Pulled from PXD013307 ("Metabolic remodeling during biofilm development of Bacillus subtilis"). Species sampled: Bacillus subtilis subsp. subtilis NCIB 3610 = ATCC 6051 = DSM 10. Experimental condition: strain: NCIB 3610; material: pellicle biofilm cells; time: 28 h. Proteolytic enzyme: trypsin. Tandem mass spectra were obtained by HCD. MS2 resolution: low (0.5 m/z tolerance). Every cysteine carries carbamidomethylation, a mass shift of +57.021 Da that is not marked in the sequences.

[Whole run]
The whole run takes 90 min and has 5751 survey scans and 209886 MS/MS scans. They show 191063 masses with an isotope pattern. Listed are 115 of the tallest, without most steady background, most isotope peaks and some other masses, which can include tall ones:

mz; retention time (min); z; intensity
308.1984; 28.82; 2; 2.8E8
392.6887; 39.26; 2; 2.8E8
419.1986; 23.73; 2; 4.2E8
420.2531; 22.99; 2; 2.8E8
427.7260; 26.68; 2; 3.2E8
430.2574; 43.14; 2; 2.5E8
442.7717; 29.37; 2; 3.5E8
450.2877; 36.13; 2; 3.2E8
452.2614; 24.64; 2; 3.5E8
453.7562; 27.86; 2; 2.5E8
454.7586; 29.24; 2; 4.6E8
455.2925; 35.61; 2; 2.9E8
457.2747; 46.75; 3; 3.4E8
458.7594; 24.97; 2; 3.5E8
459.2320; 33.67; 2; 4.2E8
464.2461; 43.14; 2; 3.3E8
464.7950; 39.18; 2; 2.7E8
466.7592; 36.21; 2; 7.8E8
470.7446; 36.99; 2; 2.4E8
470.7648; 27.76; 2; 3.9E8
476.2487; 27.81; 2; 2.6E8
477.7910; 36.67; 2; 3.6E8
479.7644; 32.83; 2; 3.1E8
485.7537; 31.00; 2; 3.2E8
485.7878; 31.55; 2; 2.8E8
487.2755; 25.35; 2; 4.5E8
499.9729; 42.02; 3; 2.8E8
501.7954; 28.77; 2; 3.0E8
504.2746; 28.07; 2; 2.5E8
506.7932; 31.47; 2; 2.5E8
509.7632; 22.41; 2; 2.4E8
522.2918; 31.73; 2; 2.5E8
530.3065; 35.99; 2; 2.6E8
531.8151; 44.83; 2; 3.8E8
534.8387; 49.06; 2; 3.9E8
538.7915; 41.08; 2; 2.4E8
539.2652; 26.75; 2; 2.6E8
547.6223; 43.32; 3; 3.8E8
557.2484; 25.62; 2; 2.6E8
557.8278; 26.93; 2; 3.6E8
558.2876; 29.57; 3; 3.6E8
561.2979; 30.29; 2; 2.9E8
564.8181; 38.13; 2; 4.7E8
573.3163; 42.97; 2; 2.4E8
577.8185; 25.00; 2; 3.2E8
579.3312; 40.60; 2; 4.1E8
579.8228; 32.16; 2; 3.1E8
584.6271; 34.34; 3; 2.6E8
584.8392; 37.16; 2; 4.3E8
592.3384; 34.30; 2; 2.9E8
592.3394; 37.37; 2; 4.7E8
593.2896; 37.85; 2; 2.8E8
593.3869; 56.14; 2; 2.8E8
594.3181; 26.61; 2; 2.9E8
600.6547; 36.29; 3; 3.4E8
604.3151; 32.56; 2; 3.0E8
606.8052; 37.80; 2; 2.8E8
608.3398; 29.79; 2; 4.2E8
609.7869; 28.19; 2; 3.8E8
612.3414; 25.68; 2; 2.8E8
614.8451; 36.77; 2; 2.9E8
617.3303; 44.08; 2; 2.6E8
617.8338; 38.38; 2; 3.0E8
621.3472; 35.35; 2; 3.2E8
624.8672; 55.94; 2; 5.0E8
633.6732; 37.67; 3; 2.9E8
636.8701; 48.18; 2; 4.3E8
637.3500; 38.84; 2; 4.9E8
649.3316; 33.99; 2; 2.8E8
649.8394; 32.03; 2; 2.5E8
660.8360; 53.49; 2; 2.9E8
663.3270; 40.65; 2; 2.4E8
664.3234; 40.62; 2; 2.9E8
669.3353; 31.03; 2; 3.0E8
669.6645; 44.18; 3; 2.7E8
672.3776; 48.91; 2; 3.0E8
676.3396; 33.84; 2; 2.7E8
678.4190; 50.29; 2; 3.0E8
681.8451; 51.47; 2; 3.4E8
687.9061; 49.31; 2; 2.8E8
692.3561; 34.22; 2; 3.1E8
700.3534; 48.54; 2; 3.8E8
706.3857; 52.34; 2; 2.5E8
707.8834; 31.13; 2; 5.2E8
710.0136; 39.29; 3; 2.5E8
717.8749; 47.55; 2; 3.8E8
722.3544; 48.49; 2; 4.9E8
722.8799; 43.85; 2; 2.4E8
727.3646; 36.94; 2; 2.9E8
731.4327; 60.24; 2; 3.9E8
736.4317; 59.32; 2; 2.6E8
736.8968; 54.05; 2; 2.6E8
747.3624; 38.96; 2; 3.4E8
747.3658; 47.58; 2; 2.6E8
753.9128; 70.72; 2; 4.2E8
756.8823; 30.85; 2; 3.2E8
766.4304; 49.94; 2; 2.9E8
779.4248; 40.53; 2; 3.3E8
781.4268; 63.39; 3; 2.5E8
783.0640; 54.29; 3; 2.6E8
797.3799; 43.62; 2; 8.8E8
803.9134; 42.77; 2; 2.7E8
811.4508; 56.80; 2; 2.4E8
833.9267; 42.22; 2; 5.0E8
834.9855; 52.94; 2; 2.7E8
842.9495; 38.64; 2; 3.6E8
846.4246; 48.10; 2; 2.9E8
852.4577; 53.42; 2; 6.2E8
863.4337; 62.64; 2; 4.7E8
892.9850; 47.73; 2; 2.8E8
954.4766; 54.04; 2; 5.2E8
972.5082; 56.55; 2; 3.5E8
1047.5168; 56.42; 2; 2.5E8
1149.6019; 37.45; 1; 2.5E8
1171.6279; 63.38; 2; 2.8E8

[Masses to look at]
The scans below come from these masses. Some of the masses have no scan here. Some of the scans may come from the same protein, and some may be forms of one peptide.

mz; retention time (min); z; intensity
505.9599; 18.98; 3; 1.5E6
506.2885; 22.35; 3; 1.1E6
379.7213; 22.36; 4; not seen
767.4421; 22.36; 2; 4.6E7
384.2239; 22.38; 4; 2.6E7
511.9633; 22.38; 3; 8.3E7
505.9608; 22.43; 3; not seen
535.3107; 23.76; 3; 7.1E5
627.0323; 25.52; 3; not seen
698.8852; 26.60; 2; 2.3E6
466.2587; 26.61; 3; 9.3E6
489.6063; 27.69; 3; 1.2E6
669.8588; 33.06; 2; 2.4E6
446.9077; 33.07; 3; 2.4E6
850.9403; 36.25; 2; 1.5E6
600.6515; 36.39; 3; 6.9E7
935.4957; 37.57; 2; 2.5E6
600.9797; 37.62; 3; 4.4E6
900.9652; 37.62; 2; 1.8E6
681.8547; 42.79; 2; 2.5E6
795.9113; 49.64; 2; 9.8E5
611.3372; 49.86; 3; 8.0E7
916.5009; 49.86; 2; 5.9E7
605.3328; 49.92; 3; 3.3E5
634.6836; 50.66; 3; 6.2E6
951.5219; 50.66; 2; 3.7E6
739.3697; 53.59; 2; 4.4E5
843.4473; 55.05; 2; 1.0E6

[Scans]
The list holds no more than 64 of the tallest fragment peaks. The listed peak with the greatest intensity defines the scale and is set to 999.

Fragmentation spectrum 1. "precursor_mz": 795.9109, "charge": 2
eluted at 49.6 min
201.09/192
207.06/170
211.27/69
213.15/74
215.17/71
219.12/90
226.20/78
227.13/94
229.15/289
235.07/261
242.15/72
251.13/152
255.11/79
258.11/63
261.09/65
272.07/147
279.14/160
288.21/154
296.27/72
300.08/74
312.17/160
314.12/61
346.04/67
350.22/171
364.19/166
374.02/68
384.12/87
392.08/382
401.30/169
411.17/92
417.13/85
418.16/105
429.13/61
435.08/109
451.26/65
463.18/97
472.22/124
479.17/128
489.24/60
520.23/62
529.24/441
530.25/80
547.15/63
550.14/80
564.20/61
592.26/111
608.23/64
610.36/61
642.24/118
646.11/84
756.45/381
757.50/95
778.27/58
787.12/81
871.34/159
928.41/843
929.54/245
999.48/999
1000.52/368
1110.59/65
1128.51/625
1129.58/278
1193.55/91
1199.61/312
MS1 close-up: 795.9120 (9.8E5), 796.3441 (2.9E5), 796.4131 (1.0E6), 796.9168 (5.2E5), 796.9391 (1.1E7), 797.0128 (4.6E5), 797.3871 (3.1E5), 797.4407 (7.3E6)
Ranking: {"LDYAEAGDNIGALLR": "99%"}
Source protein: Elongation factor Tu (tuf, P33166)
Fragment assignments: 201.09 is a2; 229.15 is b2; 288.21 is y2; 364.19 is a3; 374.02 is b3-18; 384.12 is y3-17; 392.08 is b3; 401.30 is y3; 435.08 is a4; 463.18 is b4; 472.22 is y4; 529.24 is y5; 530.25 is y5 M+1; 564.20 is a5; 592.26 is b5; 642.24 is y6; 756.45 is y7; 757.50 is y7 M+1; 787.12 is p-18(2+); 871.34 is y8; 928.41 is y9; 929.54 is y9 M+1; 999.48 is y10; 1000.52 is y10 M+1; 1110.59 is y11-18; 1128.51 is y11; 1129.58 is y11 M+1; 1199.61 is y12

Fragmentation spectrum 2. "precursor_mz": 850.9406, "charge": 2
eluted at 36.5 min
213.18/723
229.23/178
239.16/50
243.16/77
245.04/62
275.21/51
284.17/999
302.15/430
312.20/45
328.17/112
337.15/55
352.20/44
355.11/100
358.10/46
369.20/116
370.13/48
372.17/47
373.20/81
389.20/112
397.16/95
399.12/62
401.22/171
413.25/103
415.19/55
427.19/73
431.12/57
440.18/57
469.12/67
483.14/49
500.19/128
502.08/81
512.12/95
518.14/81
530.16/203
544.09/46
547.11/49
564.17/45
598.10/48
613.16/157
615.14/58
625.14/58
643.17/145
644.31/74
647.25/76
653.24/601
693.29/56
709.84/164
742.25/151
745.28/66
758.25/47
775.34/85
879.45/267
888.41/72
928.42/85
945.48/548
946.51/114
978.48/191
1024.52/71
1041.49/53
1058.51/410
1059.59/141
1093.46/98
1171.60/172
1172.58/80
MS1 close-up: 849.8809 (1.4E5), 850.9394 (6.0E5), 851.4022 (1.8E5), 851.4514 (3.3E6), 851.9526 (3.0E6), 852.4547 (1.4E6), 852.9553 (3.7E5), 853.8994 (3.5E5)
Ranking: {"GDEVEIIGLQEENKK": "99%"}
Source protein: Elongation factor Tu (tuf, P33166)
Fragment assignments: 275.21 is y2; 284.17 is b3-18; 302.15 is b3; 372.17 is y3-17; 373.20 is a4; 389.20 is y3; 401.22 is b4; 500.19 is y4-18; 502.08 is a5; 512.12 is b5-18; 518.14 is y4; 530.16 is b5; 643.17 is b6; 644.31 is b6 M+1; 647.25 is y5; 758.25 is y6-17; 775.34 is y6; 888.41 is y7; 928.42 is y8-17; 945.48 is y8; 946.51 is y8 M+1; 1041.49 is y9-17; 1058.51 is y9; 1059.59 is y9 M+1; 1171.60 is y10; 1172.58 is y10 M+1

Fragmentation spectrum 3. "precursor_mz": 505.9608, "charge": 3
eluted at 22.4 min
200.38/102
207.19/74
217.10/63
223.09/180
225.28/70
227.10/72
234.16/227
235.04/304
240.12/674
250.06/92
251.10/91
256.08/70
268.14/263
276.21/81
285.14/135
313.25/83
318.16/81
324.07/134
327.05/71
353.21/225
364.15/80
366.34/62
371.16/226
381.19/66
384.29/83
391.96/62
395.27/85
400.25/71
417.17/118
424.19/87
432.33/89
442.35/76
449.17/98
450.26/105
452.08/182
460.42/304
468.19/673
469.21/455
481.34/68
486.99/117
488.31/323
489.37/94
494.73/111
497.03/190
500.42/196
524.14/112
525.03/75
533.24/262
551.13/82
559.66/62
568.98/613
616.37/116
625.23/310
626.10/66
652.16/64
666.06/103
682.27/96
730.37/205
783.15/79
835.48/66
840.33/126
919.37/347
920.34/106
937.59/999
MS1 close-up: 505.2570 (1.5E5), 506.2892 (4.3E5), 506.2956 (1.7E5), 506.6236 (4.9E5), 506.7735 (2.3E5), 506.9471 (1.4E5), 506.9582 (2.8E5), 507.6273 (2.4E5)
Ranking: none found

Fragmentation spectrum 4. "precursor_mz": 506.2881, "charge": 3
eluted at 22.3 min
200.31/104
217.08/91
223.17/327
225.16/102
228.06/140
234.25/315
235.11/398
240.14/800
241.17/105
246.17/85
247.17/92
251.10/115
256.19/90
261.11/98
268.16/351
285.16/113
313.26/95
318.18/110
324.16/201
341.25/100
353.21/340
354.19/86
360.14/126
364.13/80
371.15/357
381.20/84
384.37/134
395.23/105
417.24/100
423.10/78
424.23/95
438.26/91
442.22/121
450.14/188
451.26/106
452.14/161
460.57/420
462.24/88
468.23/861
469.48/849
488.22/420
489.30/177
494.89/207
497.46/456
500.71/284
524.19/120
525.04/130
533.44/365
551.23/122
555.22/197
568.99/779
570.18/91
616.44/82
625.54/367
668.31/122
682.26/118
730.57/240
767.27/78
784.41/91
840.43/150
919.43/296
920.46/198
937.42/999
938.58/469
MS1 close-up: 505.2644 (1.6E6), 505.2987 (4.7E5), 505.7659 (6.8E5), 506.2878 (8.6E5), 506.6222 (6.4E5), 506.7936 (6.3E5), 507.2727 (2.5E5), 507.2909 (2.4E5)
Ranking: {"GQ[Ammonia-loss]VLAKPGTITPHSK": "70%"}
Source protein: Elongation factor Tu (tuf, P33166), if the peptide is right
Fragment assignments: 217.08 is y2-17; 234.25 is y2; 240.14 is a3; 251.10 is b3-17; 268.16 is b3; 285.16 is y5(2+); 364.13 is b4-17; 371.15 is y3; 381.20 is b4; 452.14 is b5; 468.23 is y4; 533.44 is y10(2+); 551.23 is y5-18; 568.99 is y11(2+); 625.54 is y12(2+); 682.26 is y6; 730.57 is y14(2+); 840.43 is y8; 937.42 is y9; 938.58 is y9 M+1

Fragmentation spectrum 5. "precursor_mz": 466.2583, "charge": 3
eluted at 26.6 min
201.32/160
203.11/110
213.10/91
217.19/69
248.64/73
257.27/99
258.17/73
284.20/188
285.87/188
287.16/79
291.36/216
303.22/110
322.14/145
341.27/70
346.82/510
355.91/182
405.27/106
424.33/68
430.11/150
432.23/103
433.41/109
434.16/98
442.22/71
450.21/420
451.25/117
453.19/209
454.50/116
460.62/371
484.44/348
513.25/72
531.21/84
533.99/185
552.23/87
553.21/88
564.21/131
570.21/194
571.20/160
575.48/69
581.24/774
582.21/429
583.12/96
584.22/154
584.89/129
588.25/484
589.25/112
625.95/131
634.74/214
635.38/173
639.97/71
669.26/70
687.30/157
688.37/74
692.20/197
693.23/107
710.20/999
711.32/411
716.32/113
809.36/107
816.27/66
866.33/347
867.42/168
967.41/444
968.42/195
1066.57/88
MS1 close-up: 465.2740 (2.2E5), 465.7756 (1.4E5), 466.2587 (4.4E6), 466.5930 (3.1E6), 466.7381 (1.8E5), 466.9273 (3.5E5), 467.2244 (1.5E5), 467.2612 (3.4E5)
Ranking: {"KTTVTGVEMFRK": "99%"}
Source protein: Elongation factor Tu (tuf, P33166)
Fragment assignments: 303.22 is y2; 405.27 is y6(2+); 430.11 is b4; 432.23 is y3-18; 434.16 is y7(2+); 450.21 is y3; 451.25 is y3 M+1; 484.44 is y8(2+); 513.25 is b5-18; 531.21 is b5; 533.99 is y9(2+); 564.21 is y4-17; 570.21 is b6-18; 575.48 is y10-18(2+); 581.24 is y4; 584.22 is y10(2+); 588.25 is b6; 589.25 is b6 M+1; 625.95 is b11(2+) or y11-18(2+); 634.74 is y11(2+); 669.26 is b7-18; 687.30 is b7; 688.37 is b7 M+1; 710.20 is y5; 711.32 is y5 M+1; 809.36 is y6; 816.27 is b8; 866.33 is y7; 867.42 is y7 M+1; 967.41 is y8; 968.42 is y8 M+1; 1066.57 is y9

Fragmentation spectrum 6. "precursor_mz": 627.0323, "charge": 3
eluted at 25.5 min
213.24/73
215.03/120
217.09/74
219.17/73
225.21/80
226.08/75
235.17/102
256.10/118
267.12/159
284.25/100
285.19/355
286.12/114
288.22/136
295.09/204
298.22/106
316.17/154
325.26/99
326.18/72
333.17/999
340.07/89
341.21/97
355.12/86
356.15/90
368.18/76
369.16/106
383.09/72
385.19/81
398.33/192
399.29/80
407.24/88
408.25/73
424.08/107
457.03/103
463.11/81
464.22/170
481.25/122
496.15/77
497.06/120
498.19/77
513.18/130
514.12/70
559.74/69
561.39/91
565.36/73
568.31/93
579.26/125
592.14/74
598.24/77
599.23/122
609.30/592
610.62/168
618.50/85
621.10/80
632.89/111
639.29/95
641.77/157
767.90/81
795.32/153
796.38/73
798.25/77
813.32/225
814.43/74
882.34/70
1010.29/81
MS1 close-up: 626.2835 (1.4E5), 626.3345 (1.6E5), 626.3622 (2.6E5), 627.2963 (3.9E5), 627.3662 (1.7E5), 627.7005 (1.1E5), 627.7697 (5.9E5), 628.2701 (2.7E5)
Ranking: {"GQVLAKPGTITPHSK[Butyryl]FK": "35%"}
Source protein: Elongation factor Tu (tuf, P33166), if the peptide is right
Fragment assignments: 267.12 is b3-18; 285.19 is b3; 398.33 is b4; 407.24 is y6(2+); 561.39 is y4-18; 579.26 is y4; 621.10 is p-18(3+); 641.77 is y11(2+) or b13-18(2+); 798.25 is y14(2+); 813.32 is y6; 814.43 is y6 M+1

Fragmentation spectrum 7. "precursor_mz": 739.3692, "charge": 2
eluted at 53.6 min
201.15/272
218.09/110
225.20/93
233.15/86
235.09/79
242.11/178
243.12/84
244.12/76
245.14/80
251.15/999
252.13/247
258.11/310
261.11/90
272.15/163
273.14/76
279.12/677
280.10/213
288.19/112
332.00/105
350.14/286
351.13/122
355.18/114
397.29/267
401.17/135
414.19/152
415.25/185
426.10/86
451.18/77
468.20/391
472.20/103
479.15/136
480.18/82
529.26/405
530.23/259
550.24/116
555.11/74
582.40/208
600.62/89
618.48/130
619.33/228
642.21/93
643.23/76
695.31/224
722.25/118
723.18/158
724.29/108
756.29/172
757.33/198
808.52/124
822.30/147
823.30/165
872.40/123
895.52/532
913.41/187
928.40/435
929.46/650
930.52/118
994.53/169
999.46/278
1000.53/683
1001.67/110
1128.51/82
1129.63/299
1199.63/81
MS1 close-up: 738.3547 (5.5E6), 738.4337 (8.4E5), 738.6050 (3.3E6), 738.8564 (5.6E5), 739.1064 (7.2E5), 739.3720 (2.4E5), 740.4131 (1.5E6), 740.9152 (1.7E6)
Compared with scan 1, the neutral mass is about 113.08 Da lighter. Shared peaks include that scan's y4, y5, y6, y7, y9, y10, y11 and y12. Moved by the same mass: that scan's b3 to 279.12 (b2 here), b4 to 350.14 (b3 here), b5 to 479.15 (b4 here).
Ranking: {"DYAEAGDNIGALLR": "99%"}
Source protein: Elongation factor Tu (tuf, P33166)
Fragment assignments: 251.15 is a2; 261.11 is b2-18; 279.12 is b2; 288.19 is y2; 332.00 is b3-18; 350.14 is b3; 401.17 is y3; 451.18 is a4; 472.20 is y4; 479.15 is b4; 529.26 is y5; 550.24 is b5; 642.21 is y6; 722.25 is b7; 756.29 is y7; 928.40 is y9; 999.46 is y10; 1128.51 is y11; 1199.63 is y12

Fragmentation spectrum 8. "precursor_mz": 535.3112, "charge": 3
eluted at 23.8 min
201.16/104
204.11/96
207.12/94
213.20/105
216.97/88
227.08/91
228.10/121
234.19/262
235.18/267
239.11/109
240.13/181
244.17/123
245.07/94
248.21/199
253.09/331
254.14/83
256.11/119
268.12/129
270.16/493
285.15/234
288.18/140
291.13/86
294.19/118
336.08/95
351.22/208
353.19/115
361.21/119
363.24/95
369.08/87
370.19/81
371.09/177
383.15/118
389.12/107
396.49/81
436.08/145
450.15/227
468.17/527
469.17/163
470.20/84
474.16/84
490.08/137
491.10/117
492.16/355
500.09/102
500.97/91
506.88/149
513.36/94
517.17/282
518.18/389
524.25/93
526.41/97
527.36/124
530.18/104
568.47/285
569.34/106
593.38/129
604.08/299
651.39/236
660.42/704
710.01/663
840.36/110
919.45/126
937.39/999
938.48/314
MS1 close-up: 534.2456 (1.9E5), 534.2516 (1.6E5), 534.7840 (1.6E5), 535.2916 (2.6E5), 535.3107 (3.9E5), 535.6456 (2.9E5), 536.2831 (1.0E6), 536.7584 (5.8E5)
Ranking: {"GQVLAK[Butyryl]PGTITPHSK": "85%"}
Source protein: Elongation factor Tu (tuf, P33166)
Fragment assignments: 234.19 is y2; 285.15 is b3 or y5(2+); 371.09 is y3; 383.15 is b7(2+) or y7-18(2+); 450.15 is y4-18; 468.17 is y4; 518.18 is b10(2+); 568.47 is y10(2+); 660.42 is y12(2+); 710.01 is y13(2+); 840.36 is y8; 937.39 is y9; 938.48 is y9 M+1

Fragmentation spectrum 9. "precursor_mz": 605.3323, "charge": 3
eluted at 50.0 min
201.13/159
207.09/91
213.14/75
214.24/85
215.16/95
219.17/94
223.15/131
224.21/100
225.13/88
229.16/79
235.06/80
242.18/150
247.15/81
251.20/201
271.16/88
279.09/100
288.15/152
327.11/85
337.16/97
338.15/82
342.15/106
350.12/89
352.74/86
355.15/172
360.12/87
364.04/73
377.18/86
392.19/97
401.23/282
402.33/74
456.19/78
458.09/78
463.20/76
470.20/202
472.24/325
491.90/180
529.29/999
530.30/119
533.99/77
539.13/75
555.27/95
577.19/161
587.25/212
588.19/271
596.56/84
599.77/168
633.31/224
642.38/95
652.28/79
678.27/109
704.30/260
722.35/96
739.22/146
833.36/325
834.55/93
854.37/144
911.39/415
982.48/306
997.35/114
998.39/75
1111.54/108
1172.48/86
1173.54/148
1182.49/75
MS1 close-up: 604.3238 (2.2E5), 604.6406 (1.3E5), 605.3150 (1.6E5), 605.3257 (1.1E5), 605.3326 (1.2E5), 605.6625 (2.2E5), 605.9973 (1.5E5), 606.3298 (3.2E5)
Relative to scan 1, this peptide measures about 223.17 Da heavier. The peaks in common include that scan's y2, y3, y4, y5 and y6.
Ranking: {"KLLDYAEAGD[Dehydrated]NIGALLR": "70%", "KLLDYAE[Dehydrated]AGDNIGALLR": "10%"}
The peaks do not settle the modification site.
Source protein: Elongation factor Tu (tuf, P33166)
Fragment assignments for the first candidate: 201.13 is y3(2+); 242.18 is b2; 271.16 is y2-17; 288.15 is y2; 337.16 is b3-18; 352.74 is b6(2+); 355.15 is b3; 401.23 is y3; 402.33 is y3 M+1; 456.19 is y9(2+); 470.20 is b4; 472.24 is y4; 529.29 is y5; 530.30 is y5 M+1; 587.25 is b11(2+); 633.31 is b5; 642.38 is y6; 704.30 is b6; 833.36 is b7; 834.55 is b7 M+1; 1172.48 is b11

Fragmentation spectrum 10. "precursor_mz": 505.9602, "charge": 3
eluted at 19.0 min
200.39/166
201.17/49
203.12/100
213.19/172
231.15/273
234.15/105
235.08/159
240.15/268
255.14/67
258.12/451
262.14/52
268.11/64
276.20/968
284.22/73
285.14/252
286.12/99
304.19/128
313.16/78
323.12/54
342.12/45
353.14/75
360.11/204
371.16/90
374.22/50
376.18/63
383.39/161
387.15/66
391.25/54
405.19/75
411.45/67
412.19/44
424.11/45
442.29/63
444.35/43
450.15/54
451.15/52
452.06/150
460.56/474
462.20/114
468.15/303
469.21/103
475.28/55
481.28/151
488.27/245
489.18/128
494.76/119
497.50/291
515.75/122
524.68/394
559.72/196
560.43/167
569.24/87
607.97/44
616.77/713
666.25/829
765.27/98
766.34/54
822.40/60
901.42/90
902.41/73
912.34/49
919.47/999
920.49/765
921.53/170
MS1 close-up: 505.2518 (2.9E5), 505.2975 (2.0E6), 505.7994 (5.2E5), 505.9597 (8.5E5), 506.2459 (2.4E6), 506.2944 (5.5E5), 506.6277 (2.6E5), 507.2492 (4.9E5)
Ranking: not identified

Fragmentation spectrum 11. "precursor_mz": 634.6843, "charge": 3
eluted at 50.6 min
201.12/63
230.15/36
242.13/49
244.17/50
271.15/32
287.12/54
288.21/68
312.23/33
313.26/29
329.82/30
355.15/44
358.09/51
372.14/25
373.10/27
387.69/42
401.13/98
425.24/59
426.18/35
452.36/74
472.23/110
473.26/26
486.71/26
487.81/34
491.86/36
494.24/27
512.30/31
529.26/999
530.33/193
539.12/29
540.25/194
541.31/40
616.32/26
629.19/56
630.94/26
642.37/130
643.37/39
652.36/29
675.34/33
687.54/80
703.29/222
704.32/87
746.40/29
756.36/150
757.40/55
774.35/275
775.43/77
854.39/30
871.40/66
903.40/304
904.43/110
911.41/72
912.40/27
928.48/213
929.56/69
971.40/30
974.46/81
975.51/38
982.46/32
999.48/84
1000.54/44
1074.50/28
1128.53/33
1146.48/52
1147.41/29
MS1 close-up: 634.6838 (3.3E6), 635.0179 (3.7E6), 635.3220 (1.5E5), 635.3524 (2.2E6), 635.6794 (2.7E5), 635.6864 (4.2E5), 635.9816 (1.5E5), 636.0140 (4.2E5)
Relative to scan 1, this peptide measures about 311.22 Da heavier. Recurring here: scan 1's y4, y5, y6, y7, y8, y9, y10 and y11. Moved by the same mass: that scan's b2 to 540.25 (b4 here), b3 to 703.29 (b5 here), b4 to 774.35 (b6 here), b5 to 903.40 (b7 here).
Ranking: {"K[Butyryl]LLDYAEAGDNIGALLR": "70%"}
Source protein: Elongation factor Tu (tuf, P33166), if the peptide is right
Fragment assignments: 288.21 is y2; 312.23 is b2; 387.69 is b6(2+); 401.13 is y3; 425.24 is b3; 472.23 is y4; 473.26 is y4 M+1; 487.81 is b8(2+); 529.26 is y5; 530.33 is y5 M+1; 540.25 is b4; 541.31 is b4 M+1; 642.37 is y6; 643.37 is y6 M+1; 675.34 is a5; 703.29 is b5; 704.32 is b5 M+1; 746.40 is a6; 756.36 is y7; 774.35 is b6; 775.43 is b6 M+1; 854.39 is y8-17; 871.40 is y8; 903.40 is b7; 904.43 is b7 M+1; 911.41 is y9-17; 912.40 is y9-17 M+1; 928.48 is y9; 929.56 is y9 M+1; 974.46 is b8; 975.51 is b8 M+1; 982.46 is y10-17; 999.48 is y10; 1000.54 is y10 M+1; 1128.53 is y11; 1146.48 is b10; 1147.41 is b10 M+1

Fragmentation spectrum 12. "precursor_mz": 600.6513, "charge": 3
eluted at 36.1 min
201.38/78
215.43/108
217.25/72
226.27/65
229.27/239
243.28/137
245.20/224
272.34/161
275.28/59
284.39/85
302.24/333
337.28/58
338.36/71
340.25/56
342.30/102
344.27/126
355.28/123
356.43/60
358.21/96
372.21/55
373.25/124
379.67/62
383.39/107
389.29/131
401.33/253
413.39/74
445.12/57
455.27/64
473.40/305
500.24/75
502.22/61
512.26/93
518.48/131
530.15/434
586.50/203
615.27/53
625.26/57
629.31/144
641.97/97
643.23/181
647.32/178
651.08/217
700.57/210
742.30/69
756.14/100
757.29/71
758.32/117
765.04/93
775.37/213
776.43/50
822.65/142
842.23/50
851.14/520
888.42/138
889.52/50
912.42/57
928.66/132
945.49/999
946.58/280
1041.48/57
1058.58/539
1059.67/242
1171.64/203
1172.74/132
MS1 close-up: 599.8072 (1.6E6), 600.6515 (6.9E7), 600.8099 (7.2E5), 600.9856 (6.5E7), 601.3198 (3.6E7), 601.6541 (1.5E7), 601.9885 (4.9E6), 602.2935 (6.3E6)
Relative to scan 2, this peptide measures about 99.07 Da heavier. Shared peaks include that scan's y2, y3, y5, y6, y7, y8, y9 and y10. Shifted by that mass: scan 2's b5 to 629.31 (b6 here), b6 to 742.30 (b7 here).
Ranking: {"VGDEVEIIGLQEENKK": "99%"}
Source protein: Elongation factor Tu (tuf, P33166)
Fragment assignments: 275.28 is y2; 372.21 is y3-17; 389.29 is y3; 473.40 is y8(2+); 530.15 is y9(2+); 586.50 is y10(2+); 629.31 is b6; 641.97 is b12(2+) or y11-18(2+); 647.32 is y5; 651.08 is y11(2+); 700.57 is y12(2+); 742.30 is b7; 758.32 is y6-17; 765.04 is y13(2+); 775.37 is y6; 776.43 is y6 M+1; 822.65 is y14(2+); 851.14 is y15(2+); 888.42 is y7; 889.52 is y7 M+1; 912.42 is b9; 945.49 is y8; 946.58 is y8 M+1; 1058.58 is y9; 1059.67 is y9 M+1; 1171.64 is y10; 1172.74 is y10 M+1

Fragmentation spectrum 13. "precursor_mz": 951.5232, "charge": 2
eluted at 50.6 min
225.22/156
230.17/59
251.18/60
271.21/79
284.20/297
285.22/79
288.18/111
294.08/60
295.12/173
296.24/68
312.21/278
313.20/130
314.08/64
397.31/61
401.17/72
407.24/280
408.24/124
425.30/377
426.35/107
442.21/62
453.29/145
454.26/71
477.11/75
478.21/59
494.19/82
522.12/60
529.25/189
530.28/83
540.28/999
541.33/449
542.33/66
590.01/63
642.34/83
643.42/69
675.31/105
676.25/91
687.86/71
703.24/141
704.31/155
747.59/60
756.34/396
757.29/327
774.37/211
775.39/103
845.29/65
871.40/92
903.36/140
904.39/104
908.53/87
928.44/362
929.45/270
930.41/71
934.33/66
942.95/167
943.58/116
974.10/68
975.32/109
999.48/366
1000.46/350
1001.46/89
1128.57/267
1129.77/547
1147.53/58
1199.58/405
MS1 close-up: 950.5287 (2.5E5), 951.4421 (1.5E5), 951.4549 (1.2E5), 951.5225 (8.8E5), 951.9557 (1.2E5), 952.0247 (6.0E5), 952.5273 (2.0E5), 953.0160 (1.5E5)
Against scan 1, the neutral mass is about 311.22 Da heavier. The peaks in common include that scan's y3, y5, y6, y8, y9, y10, y11 and y12. Moved by the same mass: scan 1's b2 to 540.28 (b4 here), b3 to 703.24 (b5 here), b4 to 774.37 (b6 here), b5 to 903.36 (b7 here).
Ranking: {"K[Butyryl]LLDYAEAGDNIGALLR": "90%"}
Source protein: Elongation factor Tu (tuf, P33166)
Fragment assignments: 271.21 is y2-17; 284.20 is a2; 288.18 is y2; 294.08 is b2-18; 295.12 is b2-17; 312.21 is b2; 397.31 is a3; 401.17 is y3; 407.24 is b3-18; 425.30 is b3; 426.35 is b3 M+1; 522.12 is b4-18; 529.25 is y5; 530.28 is y5 M+1; 540.28 is b4; 541.33 is b4 M+1; 642.34 is y6; 675.31 is a5; 703.24 is b5; 756.34 is y7 or b6-18; 774.37 is b6; 775.39 is b6 M+1; 871.40 is y8; 903.36 is b7; 904.39 is b7 M+1; 928.44 is y9; 929.45 is y9 M+1; 999.48 is y10; 1128.57 is y11; 1199.58 is y12

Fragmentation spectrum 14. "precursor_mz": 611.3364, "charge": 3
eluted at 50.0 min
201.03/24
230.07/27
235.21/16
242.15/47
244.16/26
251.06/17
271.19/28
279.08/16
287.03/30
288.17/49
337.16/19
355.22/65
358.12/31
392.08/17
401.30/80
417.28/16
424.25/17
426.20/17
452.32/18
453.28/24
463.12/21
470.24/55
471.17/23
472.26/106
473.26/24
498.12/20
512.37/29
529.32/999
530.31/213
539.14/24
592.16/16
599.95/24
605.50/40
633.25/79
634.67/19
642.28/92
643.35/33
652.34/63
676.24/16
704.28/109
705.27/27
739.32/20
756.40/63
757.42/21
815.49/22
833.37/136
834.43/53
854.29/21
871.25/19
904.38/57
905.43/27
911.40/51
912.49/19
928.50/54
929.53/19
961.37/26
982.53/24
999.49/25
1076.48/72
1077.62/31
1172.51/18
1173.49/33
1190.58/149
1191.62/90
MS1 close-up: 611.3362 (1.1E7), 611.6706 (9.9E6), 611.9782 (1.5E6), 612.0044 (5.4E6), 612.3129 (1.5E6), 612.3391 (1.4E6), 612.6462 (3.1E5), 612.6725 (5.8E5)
Against scan 13, the neutral mass is about 70.04 Da lighter. Recurring here: that scan's y2, y3, y5, y6, y9 and y10. Shifted by that mass: that scan's b2 to 242.15, b3 to 355.22, b4 to 470.24, b5 to 633.25, b6 to 704.28.
Ranking: {"KLLDYAEAGDNIGALLR": "99%"}
Source protein: Elongation factor Tu (tuf, P33166)
Fragment assignments: 242.15 is b2; 271.19 is y2-17; 288.17 is y2; 355.22 is b3; 401.30 is y3; 470.24 is b4; 471.17 is b4 M+1; 472.26 is y4; 473.26 is y4 M+1; 529.32 is y5; 530.31 is y5 M+1; 633.25 is b5; 642.28 is y6; 652.34 is b12(2+); 704.28 is b6; 705.27 is b6 M+1; 756.40 is y7; 757.42 is y7 M+1; 833.37 is b7; 834.43 is b7 M+1; 904.38 is b8; 905.43 is b8 M+1; 911.40 is y9-17; 912.49 is y9-17 M+1; 928.50 is y9; 929.53 is y9 M+1; 961.37 is b9; 999.49 is y10; 1076.48 is b10; 1077.62 is b10 M+1; 1173.49 is b11-17; 1190.58 is b11; 1191.62 is b11 M+1

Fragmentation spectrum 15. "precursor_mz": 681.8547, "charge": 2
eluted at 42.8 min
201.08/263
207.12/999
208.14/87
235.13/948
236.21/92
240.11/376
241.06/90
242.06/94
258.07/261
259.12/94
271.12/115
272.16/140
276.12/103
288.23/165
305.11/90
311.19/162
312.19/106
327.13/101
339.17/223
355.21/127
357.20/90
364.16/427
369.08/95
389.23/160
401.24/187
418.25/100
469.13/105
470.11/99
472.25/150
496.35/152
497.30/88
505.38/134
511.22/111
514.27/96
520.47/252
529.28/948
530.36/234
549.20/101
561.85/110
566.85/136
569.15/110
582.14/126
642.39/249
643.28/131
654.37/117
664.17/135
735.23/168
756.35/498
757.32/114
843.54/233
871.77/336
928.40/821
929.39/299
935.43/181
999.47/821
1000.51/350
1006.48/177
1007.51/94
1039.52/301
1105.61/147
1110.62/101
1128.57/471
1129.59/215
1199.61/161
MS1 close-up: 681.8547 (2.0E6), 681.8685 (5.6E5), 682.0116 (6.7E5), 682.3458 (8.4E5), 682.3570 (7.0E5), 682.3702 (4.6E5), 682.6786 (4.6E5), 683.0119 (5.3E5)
Against scan 7, this peptide measures about 115.03 Da lighter. Recurring here: scan 7's y4, y5, y6, y7, y9, y10, y11 and y12. Shifted by that mass: scan 7's b3 to 235.13 (b2 here), b4 to 364.16 (b3 here).
Ranking: {"YAEAGDNIGALLR": "99%"}
Source protein: Elongation factor Tu (tuf, P33166)
Fragment assignments: 207.12 is a2; 235.13 is b2; 271.12 is y2-17; 288.23 is y2; 364.16 is b3; 401.24 is y3; 472.25 is y4; 511.22 is y5-18; 529.28 is y5; 530.36 is y5 M+1; 642.39 is y6; 643.28 is y6 M+1; 756.35 is y7; 757.32 is y7 M+1; 928.40 is y9; 929.39 is y9 M+1; 999.47 is y10; 1000.51 is y10 M+1; 1128.57 is y11; 1129.59 is y11 M+1; 1199.61 is y12

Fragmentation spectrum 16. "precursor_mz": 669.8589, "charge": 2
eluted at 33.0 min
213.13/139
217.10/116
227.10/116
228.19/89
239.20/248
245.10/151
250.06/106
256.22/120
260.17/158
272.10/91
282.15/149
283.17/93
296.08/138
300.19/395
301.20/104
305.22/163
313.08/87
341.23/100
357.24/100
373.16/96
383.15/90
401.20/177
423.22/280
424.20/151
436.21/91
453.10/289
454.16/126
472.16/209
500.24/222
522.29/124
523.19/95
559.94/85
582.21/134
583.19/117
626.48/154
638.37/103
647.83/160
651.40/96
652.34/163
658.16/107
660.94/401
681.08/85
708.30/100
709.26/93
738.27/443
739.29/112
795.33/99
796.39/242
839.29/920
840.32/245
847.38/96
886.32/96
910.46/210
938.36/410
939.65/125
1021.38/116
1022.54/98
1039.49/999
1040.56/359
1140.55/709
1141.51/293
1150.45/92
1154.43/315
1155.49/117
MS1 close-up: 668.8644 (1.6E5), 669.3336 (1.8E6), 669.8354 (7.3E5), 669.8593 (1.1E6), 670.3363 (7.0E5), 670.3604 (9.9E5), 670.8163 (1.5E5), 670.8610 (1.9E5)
Ranking: {"K[Butyryl]TTVTGVEMFR": "90%"}
Source protein: Elongation factor Tu (tuf, P33166)
Fragment assignments: 272.10 is a2; 282.15 is b2-18; 300.19 is b2; 341.23 is y5(2+); 373.16 is a3; 383.15 is b3-18; 401.20 is b3; 453.10 is y3; 472.16 is a4; 500.24 is b4; 582.21 is y4; 660.94 is p-18(2+); 738.27 is y6; 739.29 is y6 M+1; 839.29 is y7; 840.32 is y7 M+1; 938.36 is y8; 1039.49 is y9; 1040.56 is y9 M+1; 1140.55 is y10; 1141.51 is y10 M+1

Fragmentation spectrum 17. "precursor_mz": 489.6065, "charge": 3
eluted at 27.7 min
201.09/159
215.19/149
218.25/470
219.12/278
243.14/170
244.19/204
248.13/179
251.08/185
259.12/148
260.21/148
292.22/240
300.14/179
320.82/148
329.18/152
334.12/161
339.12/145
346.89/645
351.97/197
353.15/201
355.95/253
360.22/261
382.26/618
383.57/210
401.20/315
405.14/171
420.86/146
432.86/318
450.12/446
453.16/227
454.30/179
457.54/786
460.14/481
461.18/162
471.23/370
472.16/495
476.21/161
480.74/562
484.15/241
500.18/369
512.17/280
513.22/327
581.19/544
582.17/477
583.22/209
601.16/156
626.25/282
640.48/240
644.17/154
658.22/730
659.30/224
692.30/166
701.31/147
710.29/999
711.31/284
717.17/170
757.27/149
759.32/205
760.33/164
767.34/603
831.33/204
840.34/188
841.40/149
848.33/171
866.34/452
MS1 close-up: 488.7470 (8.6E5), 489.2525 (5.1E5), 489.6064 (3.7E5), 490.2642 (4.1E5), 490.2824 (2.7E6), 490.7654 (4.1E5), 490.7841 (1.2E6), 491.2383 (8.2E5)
Against scan 5, this peptide measures about 70.04 Da heavier. Shared peaks include that scan's y3, y4, y5, y6(2+), y7 and y8(2+). Shifted by that mass: scan 5's b4 to 500.18, b5 to 601.16, b6 to 658.22, b7 to 757.27.
Ranking: {"K[Butyryl]TTVTGVEMFRK": "90%"}
Source protein: Elongation factor Tu (tuf, P33166)
Fragment assignments: 201.09 is b3(2+); 300.14 is b2; 401.20 is b3; 405.14 is y6(2+); 450.12 is y3; 484.15 is y8(2+); 500.18 is b4; 581.19 is y4; 601.16 is b5; 658.22 is b6; 659.30 is b6 M+1; 710.29 is y5; 711.31 is y5 M+1; 757.27 is b7; 866.34 is y7

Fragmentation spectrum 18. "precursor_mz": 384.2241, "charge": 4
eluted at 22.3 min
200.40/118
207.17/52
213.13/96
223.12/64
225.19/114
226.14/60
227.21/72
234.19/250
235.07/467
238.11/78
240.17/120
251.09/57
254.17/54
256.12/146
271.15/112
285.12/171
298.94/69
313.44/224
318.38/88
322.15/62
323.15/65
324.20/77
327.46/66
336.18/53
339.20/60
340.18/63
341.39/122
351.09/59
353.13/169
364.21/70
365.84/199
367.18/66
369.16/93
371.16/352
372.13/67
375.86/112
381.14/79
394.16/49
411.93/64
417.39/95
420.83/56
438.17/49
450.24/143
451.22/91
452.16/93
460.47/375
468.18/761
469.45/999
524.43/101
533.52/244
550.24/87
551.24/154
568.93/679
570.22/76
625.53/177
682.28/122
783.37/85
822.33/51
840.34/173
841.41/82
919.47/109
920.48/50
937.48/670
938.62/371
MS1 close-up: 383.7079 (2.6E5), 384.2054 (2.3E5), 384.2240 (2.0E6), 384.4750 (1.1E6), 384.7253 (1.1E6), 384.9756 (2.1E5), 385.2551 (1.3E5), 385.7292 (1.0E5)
Compared with scan 8, this peptide measures about 70.04 Da lighter. Shared peaks include that scan's y2, y3, y4, y8 and y9. Moved by the same mass, divided by the ion's charge: scan 8's y10(2+) to 533.52, y12(2+) to 625.53.
Ranking: {"GQVLAKPGTITPHSK": "99%"}
Source protein: Elongation factor Tu (tuf, P33166)
Fragment assignments: 234.19 is y2; 235.07 is b5(2+) or y4(2+); 285.12 is b3; 313.44 is y9(3+); 353.13 is y3-18; 371.16 is y3; 372.13 is y3 M+1; 381.14 is b4-17; 417.39 is y12(3+); 420.83 is y8(2+); 450.24 is y4-18 or y13(3+); 452.16 is b5-17; 468.18 is y4; 469.45 is y9(2+); 533.52 is y10(2+); 551.24 is y5-18; 568.93 is y11(2+); 625.53 is y12(2+); 682.28 is y6; 783.37 is y7; 840.34 is y8; 841.41 is y8 M+1; 937.48 is y9; 938.62 is y9 M+1

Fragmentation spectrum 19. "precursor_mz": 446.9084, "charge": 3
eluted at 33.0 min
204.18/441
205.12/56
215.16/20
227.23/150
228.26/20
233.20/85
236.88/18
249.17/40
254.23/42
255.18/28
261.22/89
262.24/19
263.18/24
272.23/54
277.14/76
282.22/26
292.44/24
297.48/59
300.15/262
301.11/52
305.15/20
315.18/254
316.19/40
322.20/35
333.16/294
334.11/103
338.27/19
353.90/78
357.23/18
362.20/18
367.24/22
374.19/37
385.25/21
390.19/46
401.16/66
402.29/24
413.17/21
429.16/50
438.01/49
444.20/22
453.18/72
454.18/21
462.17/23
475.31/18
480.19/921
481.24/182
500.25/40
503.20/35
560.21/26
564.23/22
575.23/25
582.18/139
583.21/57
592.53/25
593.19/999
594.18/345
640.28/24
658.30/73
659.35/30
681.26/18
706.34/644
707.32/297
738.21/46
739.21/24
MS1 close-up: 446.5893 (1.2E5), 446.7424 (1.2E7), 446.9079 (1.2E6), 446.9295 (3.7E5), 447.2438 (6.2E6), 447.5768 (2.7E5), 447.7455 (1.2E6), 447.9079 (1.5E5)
Ranking: {"K[Butyryl]TTVTGVEMFR": "40%"}
Source protein: Elongation factor Tu (tuf, P33166), if the peptide is right
Fragment assignments: 227.23 is y3(2+); 300.15 is b2; 322.20 is y2; 401.16 is b3; 402.29 is b3 M+1; 453.18 is y3; 454.18 is y3 M+1; 500.25 is b4; 564.23 is y4-18; 582.18 is y4; 583.21 is y4 M+1; 658.30 is b6; 659.35 is b6 M+1; 681.26 is y5; 738.21 is y6; 739.21 is y6 M+1

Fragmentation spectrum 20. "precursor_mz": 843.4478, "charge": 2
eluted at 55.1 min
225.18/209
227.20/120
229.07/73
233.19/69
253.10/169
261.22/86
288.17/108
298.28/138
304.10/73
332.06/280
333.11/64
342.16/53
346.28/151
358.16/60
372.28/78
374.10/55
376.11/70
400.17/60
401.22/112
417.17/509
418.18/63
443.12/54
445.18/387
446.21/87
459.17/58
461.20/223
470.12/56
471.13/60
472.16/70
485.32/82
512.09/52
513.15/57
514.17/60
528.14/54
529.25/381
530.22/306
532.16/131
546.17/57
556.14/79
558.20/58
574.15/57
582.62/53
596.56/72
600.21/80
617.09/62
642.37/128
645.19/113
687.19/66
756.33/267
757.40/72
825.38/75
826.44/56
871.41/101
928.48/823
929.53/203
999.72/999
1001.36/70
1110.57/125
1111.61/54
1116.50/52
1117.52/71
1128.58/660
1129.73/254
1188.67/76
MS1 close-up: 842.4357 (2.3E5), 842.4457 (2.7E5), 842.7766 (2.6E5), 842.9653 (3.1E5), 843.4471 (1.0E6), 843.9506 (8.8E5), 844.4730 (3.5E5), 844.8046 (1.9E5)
Compared with scan 1, the neutral mass is about 95.07 Da heavier. The peaks in common include scan 1's y4, y5, y6, y7, y8, y9, y10 and y11. Shifted by that mass: that scan's b4 to 558.20 (b5 here), b5 to 687.19 (b6 here).
Ranking: {"LLD[Dehydrated]YAEAGDNIGALLR": "60%", "LLDYAE[Dehydrated]AGDNIGALLR": "10%"}
The peaks do not settle the modification site.
Source protein: Elongation factor Tu (tuf, P33166), if the peptide is right
Fragment assignments for the first candidate: 227.20 is b2; 288.17 is y2; 401.22 is y3; 459.17 is a4; 472.16 is y4; 529.25 is y5; 558.20 is b5; 642.37 is y6; 687.19 is b6; 756.33 is y7; 757.40 is y7 M+1; 871.41 is y8; 928.48 is y9; 929.53 is y9 M+1; 999.72 is y10; 1110.57 is y11-18; 1128.58 is y11; 1129.73 is y11 M+1

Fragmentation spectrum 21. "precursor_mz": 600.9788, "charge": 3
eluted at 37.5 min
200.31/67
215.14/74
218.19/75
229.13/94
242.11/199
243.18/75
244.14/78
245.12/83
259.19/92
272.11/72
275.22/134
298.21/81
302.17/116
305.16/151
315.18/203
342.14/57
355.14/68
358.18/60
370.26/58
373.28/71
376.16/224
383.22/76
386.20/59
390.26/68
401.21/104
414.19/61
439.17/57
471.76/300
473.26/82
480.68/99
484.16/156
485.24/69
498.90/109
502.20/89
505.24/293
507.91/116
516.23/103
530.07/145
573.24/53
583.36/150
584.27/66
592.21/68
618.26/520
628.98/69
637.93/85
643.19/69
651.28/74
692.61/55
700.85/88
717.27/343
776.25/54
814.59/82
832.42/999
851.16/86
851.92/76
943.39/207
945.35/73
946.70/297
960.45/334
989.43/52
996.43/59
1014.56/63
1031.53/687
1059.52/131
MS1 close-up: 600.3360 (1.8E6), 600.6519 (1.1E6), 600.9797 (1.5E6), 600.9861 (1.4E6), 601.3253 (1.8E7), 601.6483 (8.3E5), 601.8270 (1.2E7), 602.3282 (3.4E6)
Against scan 12, this peptide measures about 0.98 Da heavier. The peaks in common include that scan's y2, y11(2+) and y12(2+).
Ranking: {"VGDEVEIIGLQEEN[Deamidated]KK": "95%"}
Source protein: Elongation factor Tu (tuf, P33166)
Fragment assignments: 244.14 is a3; 272.11 is b3; 275.22 is y2; 383.22 is b4-18; 390.26 is y3; 401.21 is b4; 502.20 is y4-17; 651.28 is y11(2+); 700.85 is y12(2+); 776.25 is y6; 946.70 is y8; 1059.52 is y9

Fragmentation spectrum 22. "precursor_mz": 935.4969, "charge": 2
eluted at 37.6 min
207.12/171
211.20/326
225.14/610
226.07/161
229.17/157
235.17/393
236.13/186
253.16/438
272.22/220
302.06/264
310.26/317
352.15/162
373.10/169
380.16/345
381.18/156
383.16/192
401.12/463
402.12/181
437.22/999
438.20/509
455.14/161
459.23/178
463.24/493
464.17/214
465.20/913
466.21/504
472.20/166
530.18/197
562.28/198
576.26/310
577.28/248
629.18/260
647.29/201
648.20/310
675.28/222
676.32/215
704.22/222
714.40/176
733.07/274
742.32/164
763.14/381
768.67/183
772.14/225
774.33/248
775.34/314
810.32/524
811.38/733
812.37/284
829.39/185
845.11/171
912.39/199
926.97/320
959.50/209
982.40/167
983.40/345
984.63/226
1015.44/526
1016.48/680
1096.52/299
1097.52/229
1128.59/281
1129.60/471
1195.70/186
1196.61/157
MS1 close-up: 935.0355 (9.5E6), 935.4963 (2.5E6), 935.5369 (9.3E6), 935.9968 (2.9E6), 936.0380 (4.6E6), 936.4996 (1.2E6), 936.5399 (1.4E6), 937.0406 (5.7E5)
Ranking: {"VGDEVEIIGLQEENK[Butyryl]K": "35%"}
Source protein: Elongation factor Tu (tuf, P33166), if the peptide is right
Fragment assignments: 272.22 is b3; 373.10 is a4; 383.16 is b4-18; 401.12 is b4; 459.23 is y3; 472.20 is a5; 629.18 is b6; 714.40 is a7; 742.32 is b7; 912.39 is b9; 1015.44 is y8; 1128.59 is y9

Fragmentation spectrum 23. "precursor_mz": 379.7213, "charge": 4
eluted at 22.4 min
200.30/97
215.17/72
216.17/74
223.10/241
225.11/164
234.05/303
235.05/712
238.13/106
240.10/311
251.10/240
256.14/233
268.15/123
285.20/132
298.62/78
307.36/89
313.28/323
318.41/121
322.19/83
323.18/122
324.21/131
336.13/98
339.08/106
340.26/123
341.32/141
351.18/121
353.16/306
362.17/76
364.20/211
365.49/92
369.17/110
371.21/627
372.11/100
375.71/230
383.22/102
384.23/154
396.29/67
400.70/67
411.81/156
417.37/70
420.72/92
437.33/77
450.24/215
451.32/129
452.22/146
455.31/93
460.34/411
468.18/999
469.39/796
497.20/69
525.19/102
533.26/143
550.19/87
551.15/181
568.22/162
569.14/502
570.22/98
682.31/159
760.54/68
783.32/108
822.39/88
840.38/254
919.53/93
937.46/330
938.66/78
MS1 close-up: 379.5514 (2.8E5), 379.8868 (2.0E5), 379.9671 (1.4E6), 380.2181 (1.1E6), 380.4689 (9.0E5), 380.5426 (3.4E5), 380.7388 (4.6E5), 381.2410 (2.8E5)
Ranking: no peptide assigned

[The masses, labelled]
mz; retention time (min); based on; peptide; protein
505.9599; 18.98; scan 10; not assigned; -
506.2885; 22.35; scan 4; GQ[Ammonia-loss]VLAKPGTITPHSK (uncertain); tuf, if the peptide is right
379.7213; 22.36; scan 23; not assigned; -
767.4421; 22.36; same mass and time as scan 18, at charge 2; GQVLAKPGTITPHSK; tuf
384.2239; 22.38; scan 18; GQVLAKPGTITPHSK; tuf
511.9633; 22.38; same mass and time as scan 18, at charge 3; GQVLAKPGTITPHSK; tuf
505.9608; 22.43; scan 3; not assigned; -
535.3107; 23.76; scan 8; GQVLAK[Butyryl]PGTITPHSK; tuf
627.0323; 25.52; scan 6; GQVLAKPGTITPHSK[Butyryl]FK (only a guess); tuf, if the peptide is right
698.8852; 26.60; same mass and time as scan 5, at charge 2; KTTVTGVEMFRK; tuf
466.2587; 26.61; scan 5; KTTVTGVEMFRK; tuf
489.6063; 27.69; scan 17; K[Butyryl]TTVTGVEMFRK; tuf
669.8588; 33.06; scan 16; K[Butyryl]TTVTGVEMFR; tuf
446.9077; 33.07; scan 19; K[Butyryl]TTVTGVEMFR (only a guess); tuf, if the peptide is right
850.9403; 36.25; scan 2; GDEVEIIGLQEENKK; tuf
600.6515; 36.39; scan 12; VGDEVEIIGLQEENKK; tuf
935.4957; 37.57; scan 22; VGDEVEIIGLQEENK[Butyryl]K (only a guess); tuf, if the peptide is right
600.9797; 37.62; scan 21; VGDEVEIIGLQEEN[Deamidated]KK; tuf
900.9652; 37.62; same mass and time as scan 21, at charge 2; VGDEVEIIGLQEEN[Deamidated]KK; tuf
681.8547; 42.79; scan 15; YAEAGDNIGALLR; tuf
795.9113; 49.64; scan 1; LDYAEAGDNIGALLR; tuf
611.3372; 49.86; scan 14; KLLDYAEAGDNIGALLR; tuf
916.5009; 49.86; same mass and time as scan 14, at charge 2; KLLDYAEAGDNIGALLR; tuf
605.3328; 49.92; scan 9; KLLDYAEAGD[Dehydrated]NIGALLR (site uncertain); tuf
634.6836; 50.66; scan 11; K[Butyryl]LLDYAEAGDNIGALLR (uncertain); tuf, if the peptide is right
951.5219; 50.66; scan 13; K[Butyryl]LLDYAEAGDNIGALLR; tuf
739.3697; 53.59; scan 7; DYAEAGDNIGALLR; tuf
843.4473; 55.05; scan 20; LLD[Dehydrated]YAEAGDNIGALLR (uncertain); tuf, if the peptide is right

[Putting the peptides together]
- Scans 1, 2, 5, 7, 8, 9, 12, 13, 14, 15, 16, 17, 18 and 21: 9 peptides of Elongation factor Tu (tuf, P33166). These scans cover residues 240-282 and 292-306 of its 396 residues. Scans 4, 6, 11, 19, 20 and 22 may belong here too.